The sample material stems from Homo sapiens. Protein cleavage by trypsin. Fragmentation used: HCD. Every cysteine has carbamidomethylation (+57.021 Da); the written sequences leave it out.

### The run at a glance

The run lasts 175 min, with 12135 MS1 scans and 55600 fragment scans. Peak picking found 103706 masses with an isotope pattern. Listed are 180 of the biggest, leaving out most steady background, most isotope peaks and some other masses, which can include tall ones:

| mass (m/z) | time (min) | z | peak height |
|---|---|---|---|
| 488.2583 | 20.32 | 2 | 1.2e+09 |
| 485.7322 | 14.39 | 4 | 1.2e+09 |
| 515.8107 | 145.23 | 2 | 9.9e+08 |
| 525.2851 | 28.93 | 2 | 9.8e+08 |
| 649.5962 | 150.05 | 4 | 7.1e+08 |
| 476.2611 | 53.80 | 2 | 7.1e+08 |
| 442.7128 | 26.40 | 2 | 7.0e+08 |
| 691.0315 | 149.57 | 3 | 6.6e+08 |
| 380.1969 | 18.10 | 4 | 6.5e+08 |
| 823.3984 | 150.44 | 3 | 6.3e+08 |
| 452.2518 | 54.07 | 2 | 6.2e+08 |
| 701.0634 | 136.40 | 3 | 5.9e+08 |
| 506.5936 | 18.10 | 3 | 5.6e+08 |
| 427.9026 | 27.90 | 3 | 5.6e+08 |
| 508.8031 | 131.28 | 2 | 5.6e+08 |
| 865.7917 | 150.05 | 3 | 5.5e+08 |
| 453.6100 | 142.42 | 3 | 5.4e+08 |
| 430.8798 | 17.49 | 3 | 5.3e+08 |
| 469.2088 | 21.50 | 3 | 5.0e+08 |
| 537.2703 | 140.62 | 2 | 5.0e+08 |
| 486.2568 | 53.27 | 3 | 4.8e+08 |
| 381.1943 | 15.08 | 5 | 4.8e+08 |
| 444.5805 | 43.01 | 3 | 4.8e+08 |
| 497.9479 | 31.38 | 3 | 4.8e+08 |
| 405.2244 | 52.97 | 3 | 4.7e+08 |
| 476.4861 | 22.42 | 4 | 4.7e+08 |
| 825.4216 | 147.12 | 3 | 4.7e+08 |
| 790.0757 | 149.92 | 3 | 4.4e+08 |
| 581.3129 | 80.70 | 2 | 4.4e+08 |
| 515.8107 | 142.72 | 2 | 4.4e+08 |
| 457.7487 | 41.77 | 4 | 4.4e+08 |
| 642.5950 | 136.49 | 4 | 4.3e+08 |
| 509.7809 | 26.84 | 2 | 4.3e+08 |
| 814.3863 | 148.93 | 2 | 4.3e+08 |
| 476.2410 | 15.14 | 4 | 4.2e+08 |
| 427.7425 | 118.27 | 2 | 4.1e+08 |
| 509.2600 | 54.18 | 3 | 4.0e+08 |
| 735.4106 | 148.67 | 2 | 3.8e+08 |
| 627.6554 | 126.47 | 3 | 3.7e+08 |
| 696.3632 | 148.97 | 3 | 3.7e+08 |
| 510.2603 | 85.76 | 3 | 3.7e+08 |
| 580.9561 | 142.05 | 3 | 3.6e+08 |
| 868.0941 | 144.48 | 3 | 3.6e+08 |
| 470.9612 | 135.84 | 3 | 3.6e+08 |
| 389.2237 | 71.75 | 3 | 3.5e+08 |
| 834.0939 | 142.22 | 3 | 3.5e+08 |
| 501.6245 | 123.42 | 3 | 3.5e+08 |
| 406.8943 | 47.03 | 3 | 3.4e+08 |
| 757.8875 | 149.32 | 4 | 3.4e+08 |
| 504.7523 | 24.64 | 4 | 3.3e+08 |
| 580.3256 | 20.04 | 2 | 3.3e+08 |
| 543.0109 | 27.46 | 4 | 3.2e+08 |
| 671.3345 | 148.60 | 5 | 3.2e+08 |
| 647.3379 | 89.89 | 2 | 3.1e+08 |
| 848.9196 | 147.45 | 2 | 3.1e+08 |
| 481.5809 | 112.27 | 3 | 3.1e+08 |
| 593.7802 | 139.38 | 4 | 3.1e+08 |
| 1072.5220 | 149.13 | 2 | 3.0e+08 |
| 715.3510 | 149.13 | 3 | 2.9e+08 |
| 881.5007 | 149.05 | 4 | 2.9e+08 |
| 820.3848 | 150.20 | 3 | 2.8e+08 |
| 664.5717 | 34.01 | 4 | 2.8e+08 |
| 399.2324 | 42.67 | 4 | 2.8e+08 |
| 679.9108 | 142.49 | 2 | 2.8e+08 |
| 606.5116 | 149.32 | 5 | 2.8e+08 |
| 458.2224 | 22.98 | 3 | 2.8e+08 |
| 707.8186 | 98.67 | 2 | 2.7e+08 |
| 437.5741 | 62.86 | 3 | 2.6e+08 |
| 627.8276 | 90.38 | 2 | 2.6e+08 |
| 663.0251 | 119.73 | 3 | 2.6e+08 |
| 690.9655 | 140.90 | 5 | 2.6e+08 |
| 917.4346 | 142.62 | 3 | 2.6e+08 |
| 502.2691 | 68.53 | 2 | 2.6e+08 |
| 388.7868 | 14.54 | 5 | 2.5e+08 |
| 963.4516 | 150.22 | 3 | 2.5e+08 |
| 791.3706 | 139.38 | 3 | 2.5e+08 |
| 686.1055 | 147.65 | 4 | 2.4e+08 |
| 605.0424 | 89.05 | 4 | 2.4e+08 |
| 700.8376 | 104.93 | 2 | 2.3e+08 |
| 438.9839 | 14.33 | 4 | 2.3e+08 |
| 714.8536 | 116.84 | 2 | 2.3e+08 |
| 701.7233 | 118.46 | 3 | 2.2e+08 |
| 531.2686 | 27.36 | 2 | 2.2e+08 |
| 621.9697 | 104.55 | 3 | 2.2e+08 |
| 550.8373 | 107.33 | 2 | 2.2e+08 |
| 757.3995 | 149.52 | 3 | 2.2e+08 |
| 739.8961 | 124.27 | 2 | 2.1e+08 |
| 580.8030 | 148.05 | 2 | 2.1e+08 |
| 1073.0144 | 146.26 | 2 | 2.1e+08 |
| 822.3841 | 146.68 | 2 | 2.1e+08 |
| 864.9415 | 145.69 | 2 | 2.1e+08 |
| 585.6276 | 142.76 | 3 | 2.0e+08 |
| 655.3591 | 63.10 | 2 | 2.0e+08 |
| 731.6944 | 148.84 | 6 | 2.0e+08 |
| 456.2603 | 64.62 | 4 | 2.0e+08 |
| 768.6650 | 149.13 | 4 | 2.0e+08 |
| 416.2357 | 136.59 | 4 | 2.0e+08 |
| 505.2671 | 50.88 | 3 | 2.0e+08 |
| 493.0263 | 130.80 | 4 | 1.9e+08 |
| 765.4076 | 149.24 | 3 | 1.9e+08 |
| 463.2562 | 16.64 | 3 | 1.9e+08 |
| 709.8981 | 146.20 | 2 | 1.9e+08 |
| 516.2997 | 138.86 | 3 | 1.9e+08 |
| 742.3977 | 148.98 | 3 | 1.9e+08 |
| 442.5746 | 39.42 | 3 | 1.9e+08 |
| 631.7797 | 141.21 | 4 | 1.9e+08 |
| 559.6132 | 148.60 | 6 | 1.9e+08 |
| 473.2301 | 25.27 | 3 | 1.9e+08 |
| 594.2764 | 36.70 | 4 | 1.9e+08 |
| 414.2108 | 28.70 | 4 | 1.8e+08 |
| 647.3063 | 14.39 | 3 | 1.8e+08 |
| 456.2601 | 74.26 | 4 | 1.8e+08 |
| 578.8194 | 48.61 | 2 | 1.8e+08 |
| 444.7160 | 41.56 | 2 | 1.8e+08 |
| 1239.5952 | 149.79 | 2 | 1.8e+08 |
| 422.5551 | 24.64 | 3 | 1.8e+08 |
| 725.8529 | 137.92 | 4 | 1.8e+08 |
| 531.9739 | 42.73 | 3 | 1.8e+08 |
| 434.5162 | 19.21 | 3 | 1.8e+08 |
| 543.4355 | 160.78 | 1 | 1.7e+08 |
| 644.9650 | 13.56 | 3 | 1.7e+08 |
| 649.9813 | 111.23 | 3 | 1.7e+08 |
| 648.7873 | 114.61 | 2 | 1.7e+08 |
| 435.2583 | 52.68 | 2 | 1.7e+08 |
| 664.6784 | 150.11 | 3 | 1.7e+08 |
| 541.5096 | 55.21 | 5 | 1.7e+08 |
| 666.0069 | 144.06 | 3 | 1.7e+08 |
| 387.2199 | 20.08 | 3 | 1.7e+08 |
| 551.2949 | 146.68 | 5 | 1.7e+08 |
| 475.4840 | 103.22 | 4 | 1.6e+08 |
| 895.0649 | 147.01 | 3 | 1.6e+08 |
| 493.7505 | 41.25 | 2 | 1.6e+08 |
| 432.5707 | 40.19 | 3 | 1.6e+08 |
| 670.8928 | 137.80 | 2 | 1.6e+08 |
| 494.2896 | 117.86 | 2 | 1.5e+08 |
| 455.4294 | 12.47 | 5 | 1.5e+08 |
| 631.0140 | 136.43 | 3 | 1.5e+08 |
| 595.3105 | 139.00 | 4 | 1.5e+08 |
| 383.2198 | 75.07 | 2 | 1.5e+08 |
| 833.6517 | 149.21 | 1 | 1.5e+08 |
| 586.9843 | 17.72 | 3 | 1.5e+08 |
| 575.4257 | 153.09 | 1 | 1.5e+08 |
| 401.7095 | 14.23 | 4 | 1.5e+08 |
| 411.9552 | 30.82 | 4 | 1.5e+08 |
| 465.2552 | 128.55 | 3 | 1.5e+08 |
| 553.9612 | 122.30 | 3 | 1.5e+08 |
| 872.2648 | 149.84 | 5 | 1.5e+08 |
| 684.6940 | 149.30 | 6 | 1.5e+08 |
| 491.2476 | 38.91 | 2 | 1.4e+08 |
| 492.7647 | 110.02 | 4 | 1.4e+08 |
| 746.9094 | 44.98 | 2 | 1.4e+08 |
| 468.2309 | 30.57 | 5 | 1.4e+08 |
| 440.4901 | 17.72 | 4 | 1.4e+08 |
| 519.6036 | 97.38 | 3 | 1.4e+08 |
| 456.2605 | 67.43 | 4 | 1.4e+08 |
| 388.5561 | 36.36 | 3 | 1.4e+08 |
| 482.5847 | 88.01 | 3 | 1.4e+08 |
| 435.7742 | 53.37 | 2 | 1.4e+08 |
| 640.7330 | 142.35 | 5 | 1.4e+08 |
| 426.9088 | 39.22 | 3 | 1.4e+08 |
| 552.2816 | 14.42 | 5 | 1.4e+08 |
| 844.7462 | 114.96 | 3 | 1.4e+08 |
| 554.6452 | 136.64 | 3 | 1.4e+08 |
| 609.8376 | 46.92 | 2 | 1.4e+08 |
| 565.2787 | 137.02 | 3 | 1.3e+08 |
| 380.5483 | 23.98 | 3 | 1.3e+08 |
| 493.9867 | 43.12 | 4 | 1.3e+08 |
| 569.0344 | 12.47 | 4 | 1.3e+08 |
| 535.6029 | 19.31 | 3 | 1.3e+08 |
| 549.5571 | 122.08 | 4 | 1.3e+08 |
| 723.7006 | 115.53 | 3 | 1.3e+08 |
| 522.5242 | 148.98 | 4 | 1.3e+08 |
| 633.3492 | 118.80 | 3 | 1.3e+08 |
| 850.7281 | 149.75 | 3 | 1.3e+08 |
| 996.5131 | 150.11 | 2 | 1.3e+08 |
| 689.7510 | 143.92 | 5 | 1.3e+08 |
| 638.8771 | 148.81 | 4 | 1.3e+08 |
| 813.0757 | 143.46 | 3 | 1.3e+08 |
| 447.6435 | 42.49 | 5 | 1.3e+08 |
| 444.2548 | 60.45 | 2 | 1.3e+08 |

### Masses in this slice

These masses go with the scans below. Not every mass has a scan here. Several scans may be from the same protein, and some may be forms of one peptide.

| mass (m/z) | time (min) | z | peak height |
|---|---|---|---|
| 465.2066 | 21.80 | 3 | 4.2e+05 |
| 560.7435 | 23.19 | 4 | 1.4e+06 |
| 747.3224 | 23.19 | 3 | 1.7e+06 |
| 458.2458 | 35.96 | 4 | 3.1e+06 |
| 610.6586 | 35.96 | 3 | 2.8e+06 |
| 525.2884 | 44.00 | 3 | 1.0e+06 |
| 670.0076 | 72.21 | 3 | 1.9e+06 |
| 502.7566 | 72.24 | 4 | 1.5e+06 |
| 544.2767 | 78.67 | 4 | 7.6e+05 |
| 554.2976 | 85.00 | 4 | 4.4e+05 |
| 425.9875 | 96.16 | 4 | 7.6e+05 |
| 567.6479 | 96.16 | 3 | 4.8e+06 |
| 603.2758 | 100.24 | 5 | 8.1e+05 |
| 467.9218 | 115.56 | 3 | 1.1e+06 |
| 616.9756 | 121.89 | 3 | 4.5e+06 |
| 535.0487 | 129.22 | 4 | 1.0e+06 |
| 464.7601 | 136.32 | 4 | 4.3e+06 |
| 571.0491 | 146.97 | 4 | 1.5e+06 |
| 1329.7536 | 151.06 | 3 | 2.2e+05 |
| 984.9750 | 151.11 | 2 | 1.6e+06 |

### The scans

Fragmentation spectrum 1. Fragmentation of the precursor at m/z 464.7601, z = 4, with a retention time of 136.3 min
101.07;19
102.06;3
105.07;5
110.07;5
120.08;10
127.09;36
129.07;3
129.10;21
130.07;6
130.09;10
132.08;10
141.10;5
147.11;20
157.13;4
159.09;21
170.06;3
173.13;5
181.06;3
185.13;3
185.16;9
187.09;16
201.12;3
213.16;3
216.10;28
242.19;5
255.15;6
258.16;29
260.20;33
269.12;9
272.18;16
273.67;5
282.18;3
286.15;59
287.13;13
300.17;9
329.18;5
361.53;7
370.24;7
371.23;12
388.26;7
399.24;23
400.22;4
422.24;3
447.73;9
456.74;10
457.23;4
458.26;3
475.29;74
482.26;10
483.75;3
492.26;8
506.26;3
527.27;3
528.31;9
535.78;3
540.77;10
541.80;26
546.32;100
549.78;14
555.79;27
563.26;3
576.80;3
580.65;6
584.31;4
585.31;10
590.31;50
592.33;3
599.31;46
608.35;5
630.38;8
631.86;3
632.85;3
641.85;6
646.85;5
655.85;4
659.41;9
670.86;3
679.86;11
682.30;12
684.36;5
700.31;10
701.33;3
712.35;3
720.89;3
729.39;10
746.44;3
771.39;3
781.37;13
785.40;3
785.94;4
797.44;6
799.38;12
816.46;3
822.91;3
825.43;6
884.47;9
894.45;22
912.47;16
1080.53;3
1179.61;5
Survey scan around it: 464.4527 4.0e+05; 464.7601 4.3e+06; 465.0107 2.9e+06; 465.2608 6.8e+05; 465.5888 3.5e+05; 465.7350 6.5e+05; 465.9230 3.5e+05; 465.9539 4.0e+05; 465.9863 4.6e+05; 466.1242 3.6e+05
Fragment matches:
147.11  y1+
260.20  y2+
388.26  y3+
475.29  y4+
546.32  y5+
273.67  y5++
659.41  y6+
746.44  y7+
679.86  y12++
729.39  y13++
785.94  y14++
286.15  b2+
399.24  b3+
482.26  b8++
555.79  b9++
599.31  b10++
655.85  b11++
129.10  y1-H2O+
130.09  y1-NH3+
242.19  y2-H2O+
370.24  y3-H2O+
371.23  y3-NH3+
458.26  y4-NH3+
528.31  y5-H2O+
670.86  y12-H2O++
720.89  y13-NH3++
1179.61  b10-H2O+
590.31  b10-H2O++
646.85  b11-H2O++
258.16  a2+
157.13  internal LA-CO
173.13  internal SL-CO
185.13  internal LA
185.16  internal LV-CO
201.12  internal SL
213.16  internal LV
216.10  internal SQ
269.12  internal ASQ-H2O
272.18  internal WL-CO
287.13  internal ASQ
300.17  internal WL
329.18  internal SQL
400.22  internal LASQ
101.07  Imm-Q
110.07  Imm-H
120.08  Imm-F
159.09  Imm-W
Possible identities:
1. VWLVHRDGFSLASQLK - 99%
Protein: Unconventional myosin-XVIIIa (MYO18A, Q92614)

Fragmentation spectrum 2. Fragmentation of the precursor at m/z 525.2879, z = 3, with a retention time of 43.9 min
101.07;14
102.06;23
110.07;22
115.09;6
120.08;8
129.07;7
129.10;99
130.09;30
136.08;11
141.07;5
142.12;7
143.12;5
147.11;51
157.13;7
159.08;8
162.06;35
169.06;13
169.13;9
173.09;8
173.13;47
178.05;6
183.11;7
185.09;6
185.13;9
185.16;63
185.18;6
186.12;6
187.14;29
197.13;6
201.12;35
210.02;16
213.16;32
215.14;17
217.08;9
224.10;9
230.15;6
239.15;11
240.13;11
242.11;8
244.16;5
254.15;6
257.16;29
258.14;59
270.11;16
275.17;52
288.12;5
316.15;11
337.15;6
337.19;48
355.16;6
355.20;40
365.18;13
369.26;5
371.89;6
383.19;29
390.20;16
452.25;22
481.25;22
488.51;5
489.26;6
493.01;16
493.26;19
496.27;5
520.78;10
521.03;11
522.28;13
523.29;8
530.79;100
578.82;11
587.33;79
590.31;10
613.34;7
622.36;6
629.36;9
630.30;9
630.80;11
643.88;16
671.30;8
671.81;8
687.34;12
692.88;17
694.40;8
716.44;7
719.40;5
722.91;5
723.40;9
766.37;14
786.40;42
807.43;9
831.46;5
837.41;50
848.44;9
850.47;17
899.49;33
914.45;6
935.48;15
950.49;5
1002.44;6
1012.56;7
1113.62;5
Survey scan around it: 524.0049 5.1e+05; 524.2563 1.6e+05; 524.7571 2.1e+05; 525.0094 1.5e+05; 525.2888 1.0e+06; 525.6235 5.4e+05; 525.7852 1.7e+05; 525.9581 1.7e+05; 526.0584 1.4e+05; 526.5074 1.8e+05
Fragment matches:
147.11  y1+
275.17  y2+
390.20  y3+
489.26  y4+
590.31  y5+
481.25  y8++
530.79  y9++
587.33  y10++
643.88  y11++
694.40  y12++
722.91  y13++
288.12  b3+
129.10  y1-H2O+
130.09  y1-NH3+
257.16  y2-H2O+
258.14  y2-NH3+
522.28  y9-NH3++
578.82  y10-NH3++
169.06  b2-H2O+
270.11  b3-H2O+
383.19  b4-H2O+
496.27  b5-H2O+
102.06  a1+
159.08  a2+
316.15  internal TVD
369.26  internal IVR
101.07  Imm-Q
Possible identities:
1. EGTLIVRQSTVDQK - 99%
Protein: Isoform 6 of Mitogen-activated protein kinase kinase kinase kinase 4 (MAP4K4, O95819-6)

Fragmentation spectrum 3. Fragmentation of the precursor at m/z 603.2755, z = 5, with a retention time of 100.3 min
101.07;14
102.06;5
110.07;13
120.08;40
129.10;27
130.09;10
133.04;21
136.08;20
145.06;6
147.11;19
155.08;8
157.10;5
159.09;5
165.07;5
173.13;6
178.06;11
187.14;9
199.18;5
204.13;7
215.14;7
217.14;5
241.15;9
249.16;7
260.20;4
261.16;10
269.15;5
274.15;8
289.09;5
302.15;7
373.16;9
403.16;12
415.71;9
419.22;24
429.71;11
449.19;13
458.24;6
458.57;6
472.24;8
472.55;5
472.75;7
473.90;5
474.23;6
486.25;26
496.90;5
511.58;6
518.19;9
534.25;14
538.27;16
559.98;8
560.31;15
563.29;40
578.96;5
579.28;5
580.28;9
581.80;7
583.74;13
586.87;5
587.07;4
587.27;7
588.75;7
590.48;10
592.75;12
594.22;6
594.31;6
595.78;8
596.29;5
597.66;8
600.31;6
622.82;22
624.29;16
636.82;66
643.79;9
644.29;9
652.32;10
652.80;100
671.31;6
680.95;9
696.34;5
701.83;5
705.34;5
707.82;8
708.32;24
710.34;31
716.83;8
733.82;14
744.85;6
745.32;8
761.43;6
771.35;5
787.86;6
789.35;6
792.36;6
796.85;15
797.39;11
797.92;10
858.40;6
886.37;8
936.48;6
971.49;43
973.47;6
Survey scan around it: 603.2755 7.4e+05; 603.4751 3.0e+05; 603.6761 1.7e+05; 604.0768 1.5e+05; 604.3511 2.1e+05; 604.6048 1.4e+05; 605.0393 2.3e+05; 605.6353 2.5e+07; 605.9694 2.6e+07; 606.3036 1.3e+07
Fragment matches:
147.11  y1+
145.06  b2+
745.32  b6+
373.16  b6++
858.40  b7+
429.71  b7++
971.49  b8+
486.25  b8++
563.29  b10++
636.82  b11++
129.10  y1-H2O+
130.09  y1-NH3+
538.27  y10-NH3++
595.78  y11-NH3++
624.29  y12-NH3++
652.80  y13-NH3++
716.83  y14-NH3++
796.85  y15-NH3++
302.15  internal PGF
101.07  Imm-Q
110.07  Imm-H
120.08  Imm-F
133.04  Imm-C(cam)
Possible identities:
1. GSCFHRIIPGFMCQGGDFTRPNGTGDK - 90%
Protein: Peptidyl-prolyl cis-trans isomerase A-like 4C (PPIAL4C, A0A0B4J2A2) (or a close relative)

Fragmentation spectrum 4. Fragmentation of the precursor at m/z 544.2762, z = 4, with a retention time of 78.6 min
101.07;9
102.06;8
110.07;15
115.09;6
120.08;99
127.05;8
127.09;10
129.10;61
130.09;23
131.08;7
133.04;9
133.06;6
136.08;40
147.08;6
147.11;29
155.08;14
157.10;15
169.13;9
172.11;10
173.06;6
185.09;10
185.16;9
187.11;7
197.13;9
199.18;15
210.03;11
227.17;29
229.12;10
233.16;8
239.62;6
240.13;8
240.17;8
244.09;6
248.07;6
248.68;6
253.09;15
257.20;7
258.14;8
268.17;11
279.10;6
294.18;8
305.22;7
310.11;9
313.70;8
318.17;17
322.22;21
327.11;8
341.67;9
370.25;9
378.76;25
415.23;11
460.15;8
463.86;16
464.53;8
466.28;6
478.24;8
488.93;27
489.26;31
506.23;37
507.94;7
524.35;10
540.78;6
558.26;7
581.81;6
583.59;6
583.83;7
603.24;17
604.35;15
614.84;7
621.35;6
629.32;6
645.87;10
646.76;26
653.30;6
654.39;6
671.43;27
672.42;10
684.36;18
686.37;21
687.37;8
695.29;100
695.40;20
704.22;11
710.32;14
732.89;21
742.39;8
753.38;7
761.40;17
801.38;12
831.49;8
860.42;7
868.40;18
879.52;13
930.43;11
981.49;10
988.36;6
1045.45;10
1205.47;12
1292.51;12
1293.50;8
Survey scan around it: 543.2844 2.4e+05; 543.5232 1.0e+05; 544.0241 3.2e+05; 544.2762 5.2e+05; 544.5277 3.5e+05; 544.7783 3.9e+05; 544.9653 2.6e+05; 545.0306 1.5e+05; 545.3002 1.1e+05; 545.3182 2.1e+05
Fragment matches:
147.11  y1+
879.52  y7+
604.35  y10++
684.36  y11++
732.89  y12++
488.93  y12+++
761.40  y13++
507.94  y13+++
253.09  b2+
127.05  b2++
310.11  b3+
506.23  b5+
653.30  b6+
710.32  b7+
129.10  y1-H2O+
130.09  y1-NH3+
258.14  y2-NH3+
370.25  y3-H2O+
478.24  a5+
101.07  Imm-Q
110.07  Imm-H
120.08  Imm-F
133.04  Imm-C(cam)
489.26  y12+++ isotope
Possible identities:
1. DHGPVFGPCSQLPRHTLQK - 99%
Protein: Retinaldehyde-binding protein 1 (RLBP1, P12271)

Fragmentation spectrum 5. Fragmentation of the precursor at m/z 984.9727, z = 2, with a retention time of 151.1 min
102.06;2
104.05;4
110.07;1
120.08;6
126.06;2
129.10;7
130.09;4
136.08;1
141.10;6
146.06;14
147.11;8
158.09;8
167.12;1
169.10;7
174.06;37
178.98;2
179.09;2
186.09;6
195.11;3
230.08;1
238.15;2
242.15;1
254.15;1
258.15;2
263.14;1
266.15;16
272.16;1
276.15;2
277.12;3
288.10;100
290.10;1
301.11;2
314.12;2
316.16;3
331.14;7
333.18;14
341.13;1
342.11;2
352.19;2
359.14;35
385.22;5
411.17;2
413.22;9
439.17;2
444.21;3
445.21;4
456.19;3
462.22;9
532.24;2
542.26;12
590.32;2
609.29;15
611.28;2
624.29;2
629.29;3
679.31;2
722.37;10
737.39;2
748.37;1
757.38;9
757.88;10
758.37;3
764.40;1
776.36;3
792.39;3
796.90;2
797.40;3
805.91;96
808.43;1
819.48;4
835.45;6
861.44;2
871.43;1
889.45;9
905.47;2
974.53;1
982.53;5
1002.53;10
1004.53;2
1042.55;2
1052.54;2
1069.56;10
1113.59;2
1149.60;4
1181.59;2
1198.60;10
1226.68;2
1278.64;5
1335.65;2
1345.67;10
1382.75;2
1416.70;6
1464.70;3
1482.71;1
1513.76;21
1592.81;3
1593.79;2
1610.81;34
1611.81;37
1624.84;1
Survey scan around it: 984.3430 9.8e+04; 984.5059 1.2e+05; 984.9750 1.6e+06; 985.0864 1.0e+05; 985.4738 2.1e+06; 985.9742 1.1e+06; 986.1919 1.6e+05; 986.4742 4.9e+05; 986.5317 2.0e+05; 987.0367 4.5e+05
Fragment matches:
147.11  y1+
276.15  y2+
333.18  y3+
462.22  y4+
609.29  y5+
722.37  y6+
835.45  y7+
982.53  y8+
1069.56  y9+
1198.60  y10+
1345.67  y11+
1416.70  y12+
1513.76  y13+
757.38  y13++
1610.81  y14+
805.91  y14++
174.06  b1+
288.10  b2+
359.14  b3+
456.19  b4+
624.29  b6+
129.10  y1-H2O+
130.09  y1-NH3+
258.15  y2-H2O+
444.21  y4-H2O+
748.37  y13-H2O++
1592.81  y14-H2O+
1593.79  y14-NH3+
796.90  y14-H2O++
889.45  y16-H2O++
341.13  b3-H2O+
342.11  b3-NH3+
439.17  b4-NH3+
146.06  a1+
331.14  a3+
141.10  internal AP-CO
158.09  internal NA-CO
167.12  internal PP-CO
169.10  internal AP
186.09  internal NA
195.11  internal PP
266.15  internal APP
277.12  internal FE
316.16  internal PAF
413.22  internal PPAF
445.21  internal PAFE
542.26  internal PPAFE
629.29  internal PPAFES
679.31  internal PAFESF
102.06  Imm-E
104.05  Imm-M
120.08  Imm-F
757.88  y13++ isotope
797.40  y14-H2O++ isotope
1611.81  y14+ isotope
Possible identities:
1. (+42.01)-MNAPPAFESFLLFEGEK - 99%
Protein: DNA-directed RNA polymerase II subunit RPB11-b2 (POLR2J3, Q9H1A7) (or a close relative)

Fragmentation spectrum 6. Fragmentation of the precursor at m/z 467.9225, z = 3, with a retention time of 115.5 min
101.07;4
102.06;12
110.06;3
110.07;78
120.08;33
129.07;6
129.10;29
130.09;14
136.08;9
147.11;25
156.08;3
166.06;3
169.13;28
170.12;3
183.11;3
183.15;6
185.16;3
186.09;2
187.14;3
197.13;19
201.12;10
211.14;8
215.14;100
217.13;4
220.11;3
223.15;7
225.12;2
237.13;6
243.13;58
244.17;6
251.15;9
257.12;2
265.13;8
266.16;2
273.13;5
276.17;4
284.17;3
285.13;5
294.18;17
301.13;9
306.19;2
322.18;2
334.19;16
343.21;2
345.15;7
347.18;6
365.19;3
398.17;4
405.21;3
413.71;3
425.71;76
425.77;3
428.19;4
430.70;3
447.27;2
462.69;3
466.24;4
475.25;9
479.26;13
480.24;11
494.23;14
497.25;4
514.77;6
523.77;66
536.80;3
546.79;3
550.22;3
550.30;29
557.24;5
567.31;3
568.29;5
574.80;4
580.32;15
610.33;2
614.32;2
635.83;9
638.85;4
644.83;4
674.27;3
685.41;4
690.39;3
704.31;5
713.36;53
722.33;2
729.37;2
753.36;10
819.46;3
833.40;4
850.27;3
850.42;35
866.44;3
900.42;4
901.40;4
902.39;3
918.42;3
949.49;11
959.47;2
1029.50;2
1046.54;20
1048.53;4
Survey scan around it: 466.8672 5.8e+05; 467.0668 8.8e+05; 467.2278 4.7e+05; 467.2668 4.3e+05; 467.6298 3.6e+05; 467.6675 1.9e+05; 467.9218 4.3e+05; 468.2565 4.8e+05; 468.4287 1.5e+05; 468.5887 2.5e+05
Fragment matches:
147.11  y1+
294.18  y2+
479.26  y4+
550.30  y5+
713.36  y6+
850.42  y7+
425.71  y7++
949.49  y8+
475.25  y8++
1046.54  y9+
523.77  y9++
580.32  y10++
644.83  y11++
243.13  b2+
129.10  y1-H2O+
130.09  y1-NH3+
276.17  y2-H2O+
405.21  y3-NH3+
833.40  y7-NH3+
1029.50  y9-NH3+
635.83  y11-H2O++
225.12  b2-H2O+
215.14  a2+
129.07  internal AG
169.13  internal PV-CO
183.15  internal IP-CO
186.09  internal GQ
197.13  internal PV
211.14  internal IP
237.13  internal VH
257.12  internal AGQ
273.13  internal HY-CO
301.13  internal HY
334.19  internal PVH
447.27  internal IPVH
497.25  internal PVHY
568.29  internal PVHYA
101.07  Imm-Q
102.06  Imm-E
110.07  Imm-H
120.08  Imm-F
136.08  Imm-Y
Possible identities:
1. IEIPVHYAGQFK - 99%
Protein: GRB2-associated and regulator of MAPK protein 1 (GAREM1, Q9H706)

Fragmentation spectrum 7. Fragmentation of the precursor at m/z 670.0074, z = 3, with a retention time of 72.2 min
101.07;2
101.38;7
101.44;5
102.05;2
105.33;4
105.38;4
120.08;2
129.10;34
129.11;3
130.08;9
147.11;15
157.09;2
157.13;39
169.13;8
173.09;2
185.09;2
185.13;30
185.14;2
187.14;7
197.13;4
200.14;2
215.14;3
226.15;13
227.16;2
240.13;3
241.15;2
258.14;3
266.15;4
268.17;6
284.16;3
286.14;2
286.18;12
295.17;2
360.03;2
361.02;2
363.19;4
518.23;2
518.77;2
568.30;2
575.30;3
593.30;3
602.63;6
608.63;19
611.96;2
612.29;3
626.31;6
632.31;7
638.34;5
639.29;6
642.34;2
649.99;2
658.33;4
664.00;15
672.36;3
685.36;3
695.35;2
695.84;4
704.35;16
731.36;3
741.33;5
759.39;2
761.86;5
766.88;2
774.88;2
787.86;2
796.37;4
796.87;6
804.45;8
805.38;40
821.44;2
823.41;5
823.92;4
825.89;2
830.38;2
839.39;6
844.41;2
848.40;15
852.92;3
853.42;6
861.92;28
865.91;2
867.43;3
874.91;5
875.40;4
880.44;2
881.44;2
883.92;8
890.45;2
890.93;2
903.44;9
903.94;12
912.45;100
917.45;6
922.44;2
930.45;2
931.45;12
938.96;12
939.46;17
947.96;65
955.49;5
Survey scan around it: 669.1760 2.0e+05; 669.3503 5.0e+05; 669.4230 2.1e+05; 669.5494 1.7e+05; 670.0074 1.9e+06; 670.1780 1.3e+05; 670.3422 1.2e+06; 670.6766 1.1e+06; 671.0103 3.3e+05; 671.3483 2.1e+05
Fragment matches:
147.11  y1+
363.19  y3+
639.29  y5+
704.35  y11++
761.86  y12++
805.38  y13++
861.92  y14++
912.45  y15++
608.63  y15+++
947.96  y16++
632.31  y16+++
185.13  b2+
286.18  b3+
685.36  b12++
823.41  b14++
931.45  b16++
130.08  y1-NH3+
258.14  y2-H2O+
173.09  y3-H2O++
695.35  y11-H2O++
695.84  y11-NH3++
796.37  y13-H2O++
796.87  y13-NH3++
852.92  y14-H2O++
903.44  y15-H2O++
903.94  y15-NH3++
938.96  y16-H2O++
939.46  y16-NH3++
268.17  b3-H2O+
922.44  b16-H2O++
157.13  a2+
664.00  p-H2O+++
575.30  internal RRDF
101.07  Imm-Q
102.05  Imm-E
120.08  Imm-F
853.42  y14-H2O++ isotope
Possible identities:
1. LATLSDQVNRRDFESEK - 99%
Protein: Unconventional myosin-XVIIIa (MYO18A, Q92614)

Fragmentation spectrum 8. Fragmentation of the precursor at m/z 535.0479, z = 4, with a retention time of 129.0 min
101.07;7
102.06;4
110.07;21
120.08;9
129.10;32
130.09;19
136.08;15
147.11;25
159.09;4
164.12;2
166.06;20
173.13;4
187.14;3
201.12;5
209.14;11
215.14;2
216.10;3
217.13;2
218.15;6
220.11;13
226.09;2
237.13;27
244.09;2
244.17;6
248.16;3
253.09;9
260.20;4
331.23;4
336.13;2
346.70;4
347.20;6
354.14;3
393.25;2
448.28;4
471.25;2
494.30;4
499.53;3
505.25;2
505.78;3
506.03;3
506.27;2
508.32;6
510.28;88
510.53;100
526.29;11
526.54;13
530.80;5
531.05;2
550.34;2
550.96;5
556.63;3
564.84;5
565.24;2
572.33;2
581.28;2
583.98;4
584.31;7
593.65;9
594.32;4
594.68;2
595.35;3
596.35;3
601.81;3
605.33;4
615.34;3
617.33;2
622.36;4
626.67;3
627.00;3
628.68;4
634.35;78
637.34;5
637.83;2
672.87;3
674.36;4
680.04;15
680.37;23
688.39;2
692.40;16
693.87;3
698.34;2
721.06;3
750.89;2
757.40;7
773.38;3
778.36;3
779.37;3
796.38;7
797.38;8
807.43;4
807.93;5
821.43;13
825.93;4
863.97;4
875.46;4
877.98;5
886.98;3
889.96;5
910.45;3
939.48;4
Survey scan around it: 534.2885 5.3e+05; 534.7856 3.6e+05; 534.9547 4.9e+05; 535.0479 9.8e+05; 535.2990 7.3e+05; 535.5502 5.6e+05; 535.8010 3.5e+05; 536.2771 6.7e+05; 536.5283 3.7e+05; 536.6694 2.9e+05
Fragment matches:
147.11  y1+
260.20  y2+
393.25  y6++
564.84  y9++
672.87  y11++
572.33  y14+++
615.34  y15+++
634.35  y16+++
680.04  y17+++
510.28  y17++++
237.13  b2+
505.25  b9++
875.46  b15++
583.98  b15+++
939.48  b16++
626.67  b16+++
129.10  y1-H2O+
130.09  y1-NH3+
209.14  a2+
530.80  p-NH3++++
101.07  Imm-Q
102.06  Imm-E
110.07  Imm-H
510.53  y17++++ isotope
531.05  p-NH3++++ isotope
584.31  b15+++ isotope
680.37  y17+++ isotope
Possible identities:
1. VHGERTISETIERLQQLK - 99%
Protein: Threonine--tRNA ligase 1, cytoplasmic (TARS1, P26639)

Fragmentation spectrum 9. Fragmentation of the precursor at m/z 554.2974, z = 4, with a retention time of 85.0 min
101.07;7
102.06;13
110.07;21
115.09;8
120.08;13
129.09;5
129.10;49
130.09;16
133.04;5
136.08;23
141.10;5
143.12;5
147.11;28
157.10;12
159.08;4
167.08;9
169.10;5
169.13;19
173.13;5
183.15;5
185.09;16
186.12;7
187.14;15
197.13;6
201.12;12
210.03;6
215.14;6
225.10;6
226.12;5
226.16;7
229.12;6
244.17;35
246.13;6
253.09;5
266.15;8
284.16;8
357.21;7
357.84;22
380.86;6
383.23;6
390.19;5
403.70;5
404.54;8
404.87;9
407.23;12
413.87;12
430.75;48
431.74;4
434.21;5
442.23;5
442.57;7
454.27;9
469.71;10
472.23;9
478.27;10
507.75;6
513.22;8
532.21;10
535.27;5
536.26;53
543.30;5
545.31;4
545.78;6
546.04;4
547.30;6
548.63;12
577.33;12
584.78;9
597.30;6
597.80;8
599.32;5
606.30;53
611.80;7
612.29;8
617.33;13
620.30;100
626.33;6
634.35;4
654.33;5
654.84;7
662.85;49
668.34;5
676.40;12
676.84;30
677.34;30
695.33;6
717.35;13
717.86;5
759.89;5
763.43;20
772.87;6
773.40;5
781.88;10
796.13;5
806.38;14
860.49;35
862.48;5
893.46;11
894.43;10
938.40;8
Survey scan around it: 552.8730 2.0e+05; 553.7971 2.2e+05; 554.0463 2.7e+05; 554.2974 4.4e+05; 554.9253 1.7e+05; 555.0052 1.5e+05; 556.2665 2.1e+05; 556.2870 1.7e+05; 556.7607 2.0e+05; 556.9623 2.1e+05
Fragment matches:
147.11  y1+
244.17  y2+
407.23  y3+
478.27  y4+
577.33  y5+
676.40  y6+
763.43  y7+
860.49  y8+
430.75  y8++
806.38  b6+
403.70  b6++
472.23  b7++
507.75  b8++
536.26  b9++
357.84  b9+++
584.78  b10++
390.19  b10+++
620.30  b11++
413.87  b11+++
676.84  b12++
129.10  y1-H2O+
130.09  y1-NH3+
226.16  y2-H2O+
668.34  b12-NH3++
759.89  b14-H2O++
101.07  a1+
141.10  internal PA-CO
157.10  internal PS-CO
167.08  internal PS-H2O
169.10  internal PA
185.09  internal PS
225.10  internal DH-CO
226.12  internal AGP
253.09  internal DH
266.15  internal PSV-H2O
284.16  internal PSV
357.21  internal SVVA
383.23  internal PSVV
454.27  internal PSVVA
617.33  internal PSVVAY
110.07  Imm-H
136.08  Imm-Y
677.34  b12++ isotope
Possible identities:
1. QRRYSDHAGPAIPSVVAYPK via the M+2 peak - 99%
Protein: MAP/microtubule affinity-regulating kinase 3 (MARK3, P27448)

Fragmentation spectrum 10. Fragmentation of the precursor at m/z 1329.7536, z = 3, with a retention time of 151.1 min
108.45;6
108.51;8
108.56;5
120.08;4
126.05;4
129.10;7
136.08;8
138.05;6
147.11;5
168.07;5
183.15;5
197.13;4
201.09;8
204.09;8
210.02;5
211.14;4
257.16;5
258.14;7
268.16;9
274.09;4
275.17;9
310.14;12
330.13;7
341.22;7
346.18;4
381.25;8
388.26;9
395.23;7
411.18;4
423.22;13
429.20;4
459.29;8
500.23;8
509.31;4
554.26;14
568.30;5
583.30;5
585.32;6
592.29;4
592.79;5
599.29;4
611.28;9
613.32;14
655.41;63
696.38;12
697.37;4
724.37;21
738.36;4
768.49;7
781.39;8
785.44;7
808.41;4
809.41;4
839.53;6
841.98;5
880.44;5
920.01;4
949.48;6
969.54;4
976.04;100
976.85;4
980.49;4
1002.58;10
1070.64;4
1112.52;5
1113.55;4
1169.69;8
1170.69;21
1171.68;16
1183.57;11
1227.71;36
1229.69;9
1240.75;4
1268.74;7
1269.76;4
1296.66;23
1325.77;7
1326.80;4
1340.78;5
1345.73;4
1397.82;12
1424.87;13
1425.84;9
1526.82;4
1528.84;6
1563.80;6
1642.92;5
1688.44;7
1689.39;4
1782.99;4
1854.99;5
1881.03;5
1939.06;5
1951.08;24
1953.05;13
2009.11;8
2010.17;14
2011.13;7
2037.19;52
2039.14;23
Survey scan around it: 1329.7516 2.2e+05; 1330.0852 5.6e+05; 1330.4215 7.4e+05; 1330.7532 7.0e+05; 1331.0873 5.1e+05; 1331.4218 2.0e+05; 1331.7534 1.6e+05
Fragment matches:
147.11  y1+
275.17  y2+
388.26  y3+
459.29  y4+
655.41  y6+
768.49  y7+
839.53  y8+
1170.69  y11+
1227.71  y12+
1340.78  y13+
1397.82  y14+
1951.08  y19+
976.04  y19++
201.09  b2+
330.13  b3+
500.23  b5+
613.32  b6+
841.98  b16++
2037.19  b20+
129.10  y1-H2O+
257.16  y2-H2O+
258.14  y2-NH3+
585.32  a6+
183.15  internal LP-CO
197.13  internal VP
211.14  internal LP
268.16  internal GLP
310.14  internal PPD
381.25  internal LGLP
423.22  internal PPDI
429.20  internal EELG
509.31  internal PVALQ
554.26  internal PPDIM
611.28  internal PPDIMG
136.08  Imm-Y
Possible identities:
1. AEELGLPILGVLRSYAVVGVPPDIMGIGPAYAIPVALQK - 99%
Protein: 3-ketoacyl-CoA thiolase, peroxisomal (ACAA1, P09110)

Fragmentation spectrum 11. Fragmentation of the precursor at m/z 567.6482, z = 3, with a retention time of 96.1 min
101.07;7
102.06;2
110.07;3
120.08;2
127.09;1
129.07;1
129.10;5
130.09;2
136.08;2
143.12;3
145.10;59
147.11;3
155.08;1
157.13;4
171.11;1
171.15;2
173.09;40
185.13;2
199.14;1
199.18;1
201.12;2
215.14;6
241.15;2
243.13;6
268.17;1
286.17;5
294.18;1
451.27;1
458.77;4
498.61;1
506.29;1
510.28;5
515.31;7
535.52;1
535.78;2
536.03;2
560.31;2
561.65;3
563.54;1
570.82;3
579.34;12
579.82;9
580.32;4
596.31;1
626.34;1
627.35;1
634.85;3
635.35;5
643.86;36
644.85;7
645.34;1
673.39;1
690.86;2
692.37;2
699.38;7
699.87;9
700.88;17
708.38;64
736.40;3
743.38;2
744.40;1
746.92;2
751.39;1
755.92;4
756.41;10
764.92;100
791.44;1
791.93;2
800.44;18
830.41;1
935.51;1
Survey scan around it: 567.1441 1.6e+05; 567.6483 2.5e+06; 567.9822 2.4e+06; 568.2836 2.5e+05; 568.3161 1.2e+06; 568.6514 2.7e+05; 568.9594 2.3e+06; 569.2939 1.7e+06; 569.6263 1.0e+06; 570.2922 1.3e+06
Fragment matches:
147.11  y1+
560.31  y4+
458.77  y7++
515.31  y8++
579.34  y9++
643.86  y10++
708.38  y11++
764.92  y12++
510.28  y12+++
800.44  y13++
173.09  b2+
286.17  b3+
635.35  b11++
129.10  y1-H2O+
130.09  y1-NH3+
634.85  y10-H2O++
699.38  y11-H2O++
699.87  y11-NH3++
755.92  y12-H2O++
756.41  y12-NH3++
791.44  y13-H2O++
791.93  y13-NH3++
155.08  b2-H2O+
268.17  b3-H2O+
626.34  b11-H2O++
145.10  a2+
561.65  p-H2O+++
157.13  internal AL-CO
185.13  internal AL
201.12  internal LS
215.14  internal LE-CO
243.13  internal LE
101.07  Imm-Q
102.06  Imm-E
Possible identities:
1. TALEEQLSRLQREK - 99%
Protein: Unconventional myosin-XVIIIa (MYO18A, Q92614)

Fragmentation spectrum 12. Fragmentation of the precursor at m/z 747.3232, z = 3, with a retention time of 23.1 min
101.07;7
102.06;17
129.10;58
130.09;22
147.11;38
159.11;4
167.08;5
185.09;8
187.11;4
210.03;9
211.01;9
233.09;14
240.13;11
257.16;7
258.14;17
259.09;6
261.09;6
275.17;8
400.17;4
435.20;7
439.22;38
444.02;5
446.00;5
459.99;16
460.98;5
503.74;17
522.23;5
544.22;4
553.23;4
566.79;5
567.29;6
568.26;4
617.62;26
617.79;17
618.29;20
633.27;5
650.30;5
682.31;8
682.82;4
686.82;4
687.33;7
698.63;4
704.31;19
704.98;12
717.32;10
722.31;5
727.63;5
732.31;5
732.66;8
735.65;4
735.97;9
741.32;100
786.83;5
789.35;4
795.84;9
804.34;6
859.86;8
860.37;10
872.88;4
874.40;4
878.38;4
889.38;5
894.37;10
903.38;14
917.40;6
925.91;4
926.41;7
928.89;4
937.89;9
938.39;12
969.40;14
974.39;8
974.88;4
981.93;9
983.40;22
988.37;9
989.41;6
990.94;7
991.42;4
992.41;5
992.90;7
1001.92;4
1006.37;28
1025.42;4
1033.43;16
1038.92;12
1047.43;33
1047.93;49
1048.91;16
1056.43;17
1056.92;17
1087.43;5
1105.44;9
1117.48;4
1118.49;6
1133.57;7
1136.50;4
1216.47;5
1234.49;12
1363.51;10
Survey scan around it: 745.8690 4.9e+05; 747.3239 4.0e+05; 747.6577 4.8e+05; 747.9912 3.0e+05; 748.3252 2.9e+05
Fragment matches:
147.11  y1+
275.17  y2+
435.20  y3+
522.23  y4+
650.30  y5+
439.22  y7++
503.74  y8++
568.26  y9++
617.79  y10++
682.31  y11++
804.34  y13++
925.91  y15++
617.62  y15+++
704.31  y17+++
261.09  b2+
633.27  b5+
1006.37  b8+
1105.44  b9+
553.23  b9++
1234.49  b10+
1363.51  b11+
795.84  b13++
859.86  b14++
903.38  b15++
983.40  b16++
1047.43  b17++
129.10  y1-H2O+
130.09  y1-NH3+
257.16  y2-H2O+
258.14  y2-NH3+
789.35  y6-NH3+
1117.48  y9-H2O+
1118.49  y9-NH3+
917.40  y15-NH3++
981.93  y16-NH3++
988.37  b8-H2O+
1087.43  b9-H2O+
544.22  b9-H2O++
1216.47  b10-H2O+
786.83  b13-H2O++
894.37  b15-H2O++
974.39  b16-H2O++
974.88  b16-NH3++
1038.92  b17-NH3++
102.06  a1+
233.09  a2+
741.32  p-H2O+++
259.09  internal EE
101.07  Imm-Q
618.29  y10++ isotope
860.37  b14++ isotope
926.41  y15++ isotope
1047.93  b17++ isotope
Possible identities:
1. EMESRDEEVEEARQSCQK - 99%
Protein: Unconventional myosin-XVIIIa (MYO18A, Q92614)

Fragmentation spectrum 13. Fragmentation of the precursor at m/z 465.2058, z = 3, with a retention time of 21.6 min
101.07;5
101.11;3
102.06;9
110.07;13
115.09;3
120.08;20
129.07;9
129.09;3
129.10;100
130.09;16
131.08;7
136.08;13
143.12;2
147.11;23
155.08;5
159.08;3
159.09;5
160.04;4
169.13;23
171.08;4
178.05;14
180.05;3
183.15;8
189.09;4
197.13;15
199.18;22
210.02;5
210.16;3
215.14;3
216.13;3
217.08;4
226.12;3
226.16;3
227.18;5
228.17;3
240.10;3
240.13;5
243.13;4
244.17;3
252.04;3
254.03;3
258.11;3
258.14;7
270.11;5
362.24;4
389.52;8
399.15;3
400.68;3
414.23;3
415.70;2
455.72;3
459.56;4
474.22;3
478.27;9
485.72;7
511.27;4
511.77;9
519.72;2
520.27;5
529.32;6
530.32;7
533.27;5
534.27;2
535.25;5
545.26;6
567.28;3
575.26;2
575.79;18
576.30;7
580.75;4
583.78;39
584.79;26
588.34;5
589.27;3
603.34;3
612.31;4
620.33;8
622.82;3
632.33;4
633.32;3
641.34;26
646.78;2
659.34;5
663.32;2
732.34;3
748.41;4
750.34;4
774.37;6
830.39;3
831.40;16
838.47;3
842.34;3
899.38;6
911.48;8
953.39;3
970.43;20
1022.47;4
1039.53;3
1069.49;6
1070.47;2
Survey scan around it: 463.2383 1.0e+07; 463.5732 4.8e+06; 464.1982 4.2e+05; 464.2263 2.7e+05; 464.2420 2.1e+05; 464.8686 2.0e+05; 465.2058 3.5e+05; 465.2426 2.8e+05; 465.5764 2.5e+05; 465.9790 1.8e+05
Fragment matches:
147.11  y1+
244.17  y2+
589.27  y9++
646.78  y10++
217.08  b2+
129.10  y1-H2O+
130.09  y1-NH3+
226.16  y2-H2O+
580.75  y9-NH3++
189.09  a2+
101.11  Imm-K
102.06  Imm-E
159.09  Imm-W
Possible identities:
1. TDWNEECKSPK - 90%
Protein: GRB2-associated and regulator of MAPK protein 1 (GAREM1, Q9H706)

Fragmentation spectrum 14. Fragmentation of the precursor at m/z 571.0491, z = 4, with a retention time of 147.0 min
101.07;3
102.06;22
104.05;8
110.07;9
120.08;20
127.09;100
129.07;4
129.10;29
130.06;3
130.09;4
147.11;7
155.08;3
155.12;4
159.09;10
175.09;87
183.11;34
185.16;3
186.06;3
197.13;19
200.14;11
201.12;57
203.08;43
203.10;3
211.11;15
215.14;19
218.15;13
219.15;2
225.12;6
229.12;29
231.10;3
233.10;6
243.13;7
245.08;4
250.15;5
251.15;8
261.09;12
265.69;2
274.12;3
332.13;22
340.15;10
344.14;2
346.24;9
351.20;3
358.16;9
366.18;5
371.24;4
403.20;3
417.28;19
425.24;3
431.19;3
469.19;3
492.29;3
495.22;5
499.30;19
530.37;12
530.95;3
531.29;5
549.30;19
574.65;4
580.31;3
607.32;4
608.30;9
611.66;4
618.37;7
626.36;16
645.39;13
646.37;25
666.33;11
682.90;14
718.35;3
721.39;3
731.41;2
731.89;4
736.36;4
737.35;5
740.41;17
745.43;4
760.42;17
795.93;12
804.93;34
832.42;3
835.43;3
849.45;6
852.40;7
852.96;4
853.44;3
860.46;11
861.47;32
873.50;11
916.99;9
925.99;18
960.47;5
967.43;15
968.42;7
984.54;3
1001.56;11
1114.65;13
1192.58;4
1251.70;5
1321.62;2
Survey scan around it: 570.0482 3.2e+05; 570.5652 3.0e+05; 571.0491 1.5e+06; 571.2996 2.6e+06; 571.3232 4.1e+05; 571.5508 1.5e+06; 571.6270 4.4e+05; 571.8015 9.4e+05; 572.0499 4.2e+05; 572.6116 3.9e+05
Fragment matches:
147.11  y1+
218.15  y2+
346.24  y3+
417.28  y4+
530.37  y5+
265.69  y5++
645.39  y6+
760.42  y7+
873.50  y8+
1001.56  y9+
1114.65  y10+
1251.70  y11+
626.36  y11++
682.90  y12++
740.41  y13++
804.93  y14++
861.47  y15++
574.65  y15+++
925.99  y16++
203.08  b2+
332.13  b3+
431.19  b4+
129.10  y1-H2O+
130.09  y1-NH3+
200.14  y2-H2O+
201.12  y2-NH3+
984.54  y9-NH3+
731.41  y13-H2O++
731.89  y13-NH3++
795.93  y14-H2O++
852.96  y15-NH3++
916.99  y16-H2O++
175.09  a2+
403.20  a4+
211.11  internal EV-H2O
215.14  internal EI-CO
225.12  internal EI-H2O
229.12  internal EV
233.10  internal ME-CO
243.13  internal EI
245.08  internal ED
251.15  internal LH
261.09  internal ME
340.15  internal EVE-H2O
344.14  internal IDD
358.16  internal EVE
366.18  internal DLH
492.29  internal LHLQ
495.22  internal EDLH
101.07  Imm-Q
102.06  Imm-E
104.05  Imm-M
110.07  Imm-H
219.15  y2+ isotope
Possible identities:
1. AMEVEIEDLHLQIDDIAKAK - 99%
Protein: Unconventional myosin-XVIIIa (MYO18A, Q92614)

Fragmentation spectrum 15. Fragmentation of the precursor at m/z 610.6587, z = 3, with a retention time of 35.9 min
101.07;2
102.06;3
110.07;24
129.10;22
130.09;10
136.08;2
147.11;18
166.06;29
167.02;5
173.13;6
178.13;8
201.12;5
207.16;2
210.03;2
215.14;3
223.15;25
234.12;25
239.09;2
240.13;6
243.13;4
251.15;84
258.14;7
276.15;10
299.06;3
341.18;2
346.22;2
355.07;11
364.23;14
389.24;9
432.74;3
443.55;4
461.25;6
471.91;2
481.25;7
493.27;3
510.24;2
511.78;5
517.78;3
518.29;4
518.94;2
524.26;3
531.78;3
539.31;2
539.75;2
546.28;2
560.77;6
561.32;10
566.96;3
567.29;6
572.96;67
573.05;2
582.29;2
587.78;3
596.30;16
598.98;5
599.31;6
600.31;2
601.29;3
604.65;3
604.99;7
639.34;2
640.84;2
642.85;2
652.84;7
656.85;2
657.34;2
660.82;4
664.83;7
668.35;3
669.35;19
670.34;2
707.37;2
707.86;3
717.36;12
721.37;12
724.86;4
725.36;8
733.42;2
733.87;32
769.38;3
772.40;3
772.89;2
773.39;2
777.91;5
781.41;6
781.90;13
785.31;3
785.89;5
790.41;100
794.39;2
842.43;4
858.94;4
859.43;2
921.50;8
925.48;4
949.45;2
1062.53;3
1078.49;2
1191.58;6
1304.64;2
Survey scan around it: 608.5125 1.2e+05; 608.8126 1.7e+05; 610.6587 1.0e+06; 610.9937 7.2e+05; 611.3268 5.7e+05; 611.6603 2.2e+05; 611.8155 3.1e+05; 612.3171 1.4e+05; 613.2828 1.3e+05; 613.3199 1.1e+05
Fragment matches:
147.11  y1+
276.15  y2+
389.24  y3+
518.29  y4+
769.38  y6+
925.48  y7+
640.84  y10++
669.35  y11++
733.87  y12++
790.41  y13++
858.94  y14++
572.96  y14+++
251.15  b2+
364.23  b3+
493.27  b4+
656.85  b11++
721.37  b12++
777.91  b13++
842.43  b14++
129.10  y1-H2O+
130.09  y1-NH3+
258.14  y2-H2O+
724.86  y12-H2O++
781.41  y13-H2O++
781.90  y13-NH3++
346.22  b3-H2O+
223.15  a2+
604.65  p-H2O+++
215.14  internal LE-CO
243.13  internal LE
101.07  Imm-Q
102.06  Imm-E
110.07  Imm-H
604.99  p-H2O+++ isotope
657.34  b11++ isotope
Possible identities:
1. LHLEGQQVRNHELEK - 99%
Protein: Unconventional myosin-XVIIIa (MYO18A, Q92614)

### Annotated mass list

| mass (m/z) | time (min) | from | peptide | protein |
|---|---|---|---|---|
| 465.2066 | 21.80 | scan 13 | TDWNEECKSPK | GAREM1 |
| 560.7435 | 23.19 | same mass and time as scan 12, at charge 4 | EMESRDEEVEEARQSCQK | MYO18A |
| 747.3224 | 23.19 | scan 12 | EMESRDEEVEEARQSCQK | MYO18A |
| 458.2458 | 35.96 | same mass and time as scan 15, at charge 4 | LHLEGQQVRNHELEK | MYO18A |
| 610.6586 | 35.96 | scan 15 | LHLEGQQVRNHELEK | MYO18A |
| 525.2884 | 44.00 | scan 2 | EGTLIVRQSTVDQK | MAP4K4 |
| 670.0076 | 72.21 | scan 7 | LATLSDQVNRRDFESEK | MYO18A |
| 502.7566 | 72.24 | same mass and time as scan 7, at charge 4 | LATLSDQVNRRDFESEK | MYO18A |
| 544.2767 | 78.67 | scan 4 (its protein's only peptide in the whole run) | DHGPVFGPCSQLPRHTLQK | RLBP1 (rests on one peptide) |
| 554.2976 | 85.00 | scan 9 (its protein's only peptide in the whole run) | QRRYSDHAGPAIPSVVAYPK via the M+2 peak | MARK3 (rests on one peptide) |
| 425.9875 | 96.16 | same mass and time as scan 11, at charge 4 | TALEEQLSRLQREK | MYO18A |
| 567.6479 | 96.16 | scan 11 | TALEEQLSRLQREK | MYO18A |
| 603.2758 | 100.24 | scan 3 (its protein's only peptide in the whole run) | GSCFHRIIPGFMCQGGDFTRPNGTGDK | PPIAL4C (or a close relative) (rests on one peptide) |
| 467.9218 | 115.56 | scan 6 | IEIPVHYAGQFK | GAREM1 |
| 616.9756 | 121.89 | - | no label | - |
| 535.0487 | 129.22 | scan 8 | VHGERTISETIERLQQLK | TARS1 |
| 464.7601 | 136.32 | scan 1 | VWLVHRDGFSLASQLK | MYO18A |
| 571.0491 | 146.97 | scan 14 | AMEVEIEDLHLQIDDIAKAK | MYO18A |
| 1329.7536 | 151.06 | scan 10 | AEELGLPILGVLRSYAVVGVPPDIMGIGPAYAIPVALQK | ACAA1 |
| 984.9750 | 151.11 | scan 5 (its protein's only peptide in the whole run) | (+42.01)-MNAPPAFESFLLFEGEK | POLR2J3 (or a close relative) (rests on one peptide) |

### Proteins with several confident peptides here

- Scans 1, 7, 11, 12, 14 and 15: 6 peptides of Unconventional myosin-XVIIIa (MYO18A, Q92614). These scans cover residues 352-367, 1444-1458, 1589-1606, 1636-1652 and 1708-1741 of its 2054 residues.
- Scans 6 and 13: 2 peptides of GRB2-associated and regulator of MAPK protein 1 (GAREM1, Q9H706). These scans cover residues 80-91 and 348-358 of its 876 residues.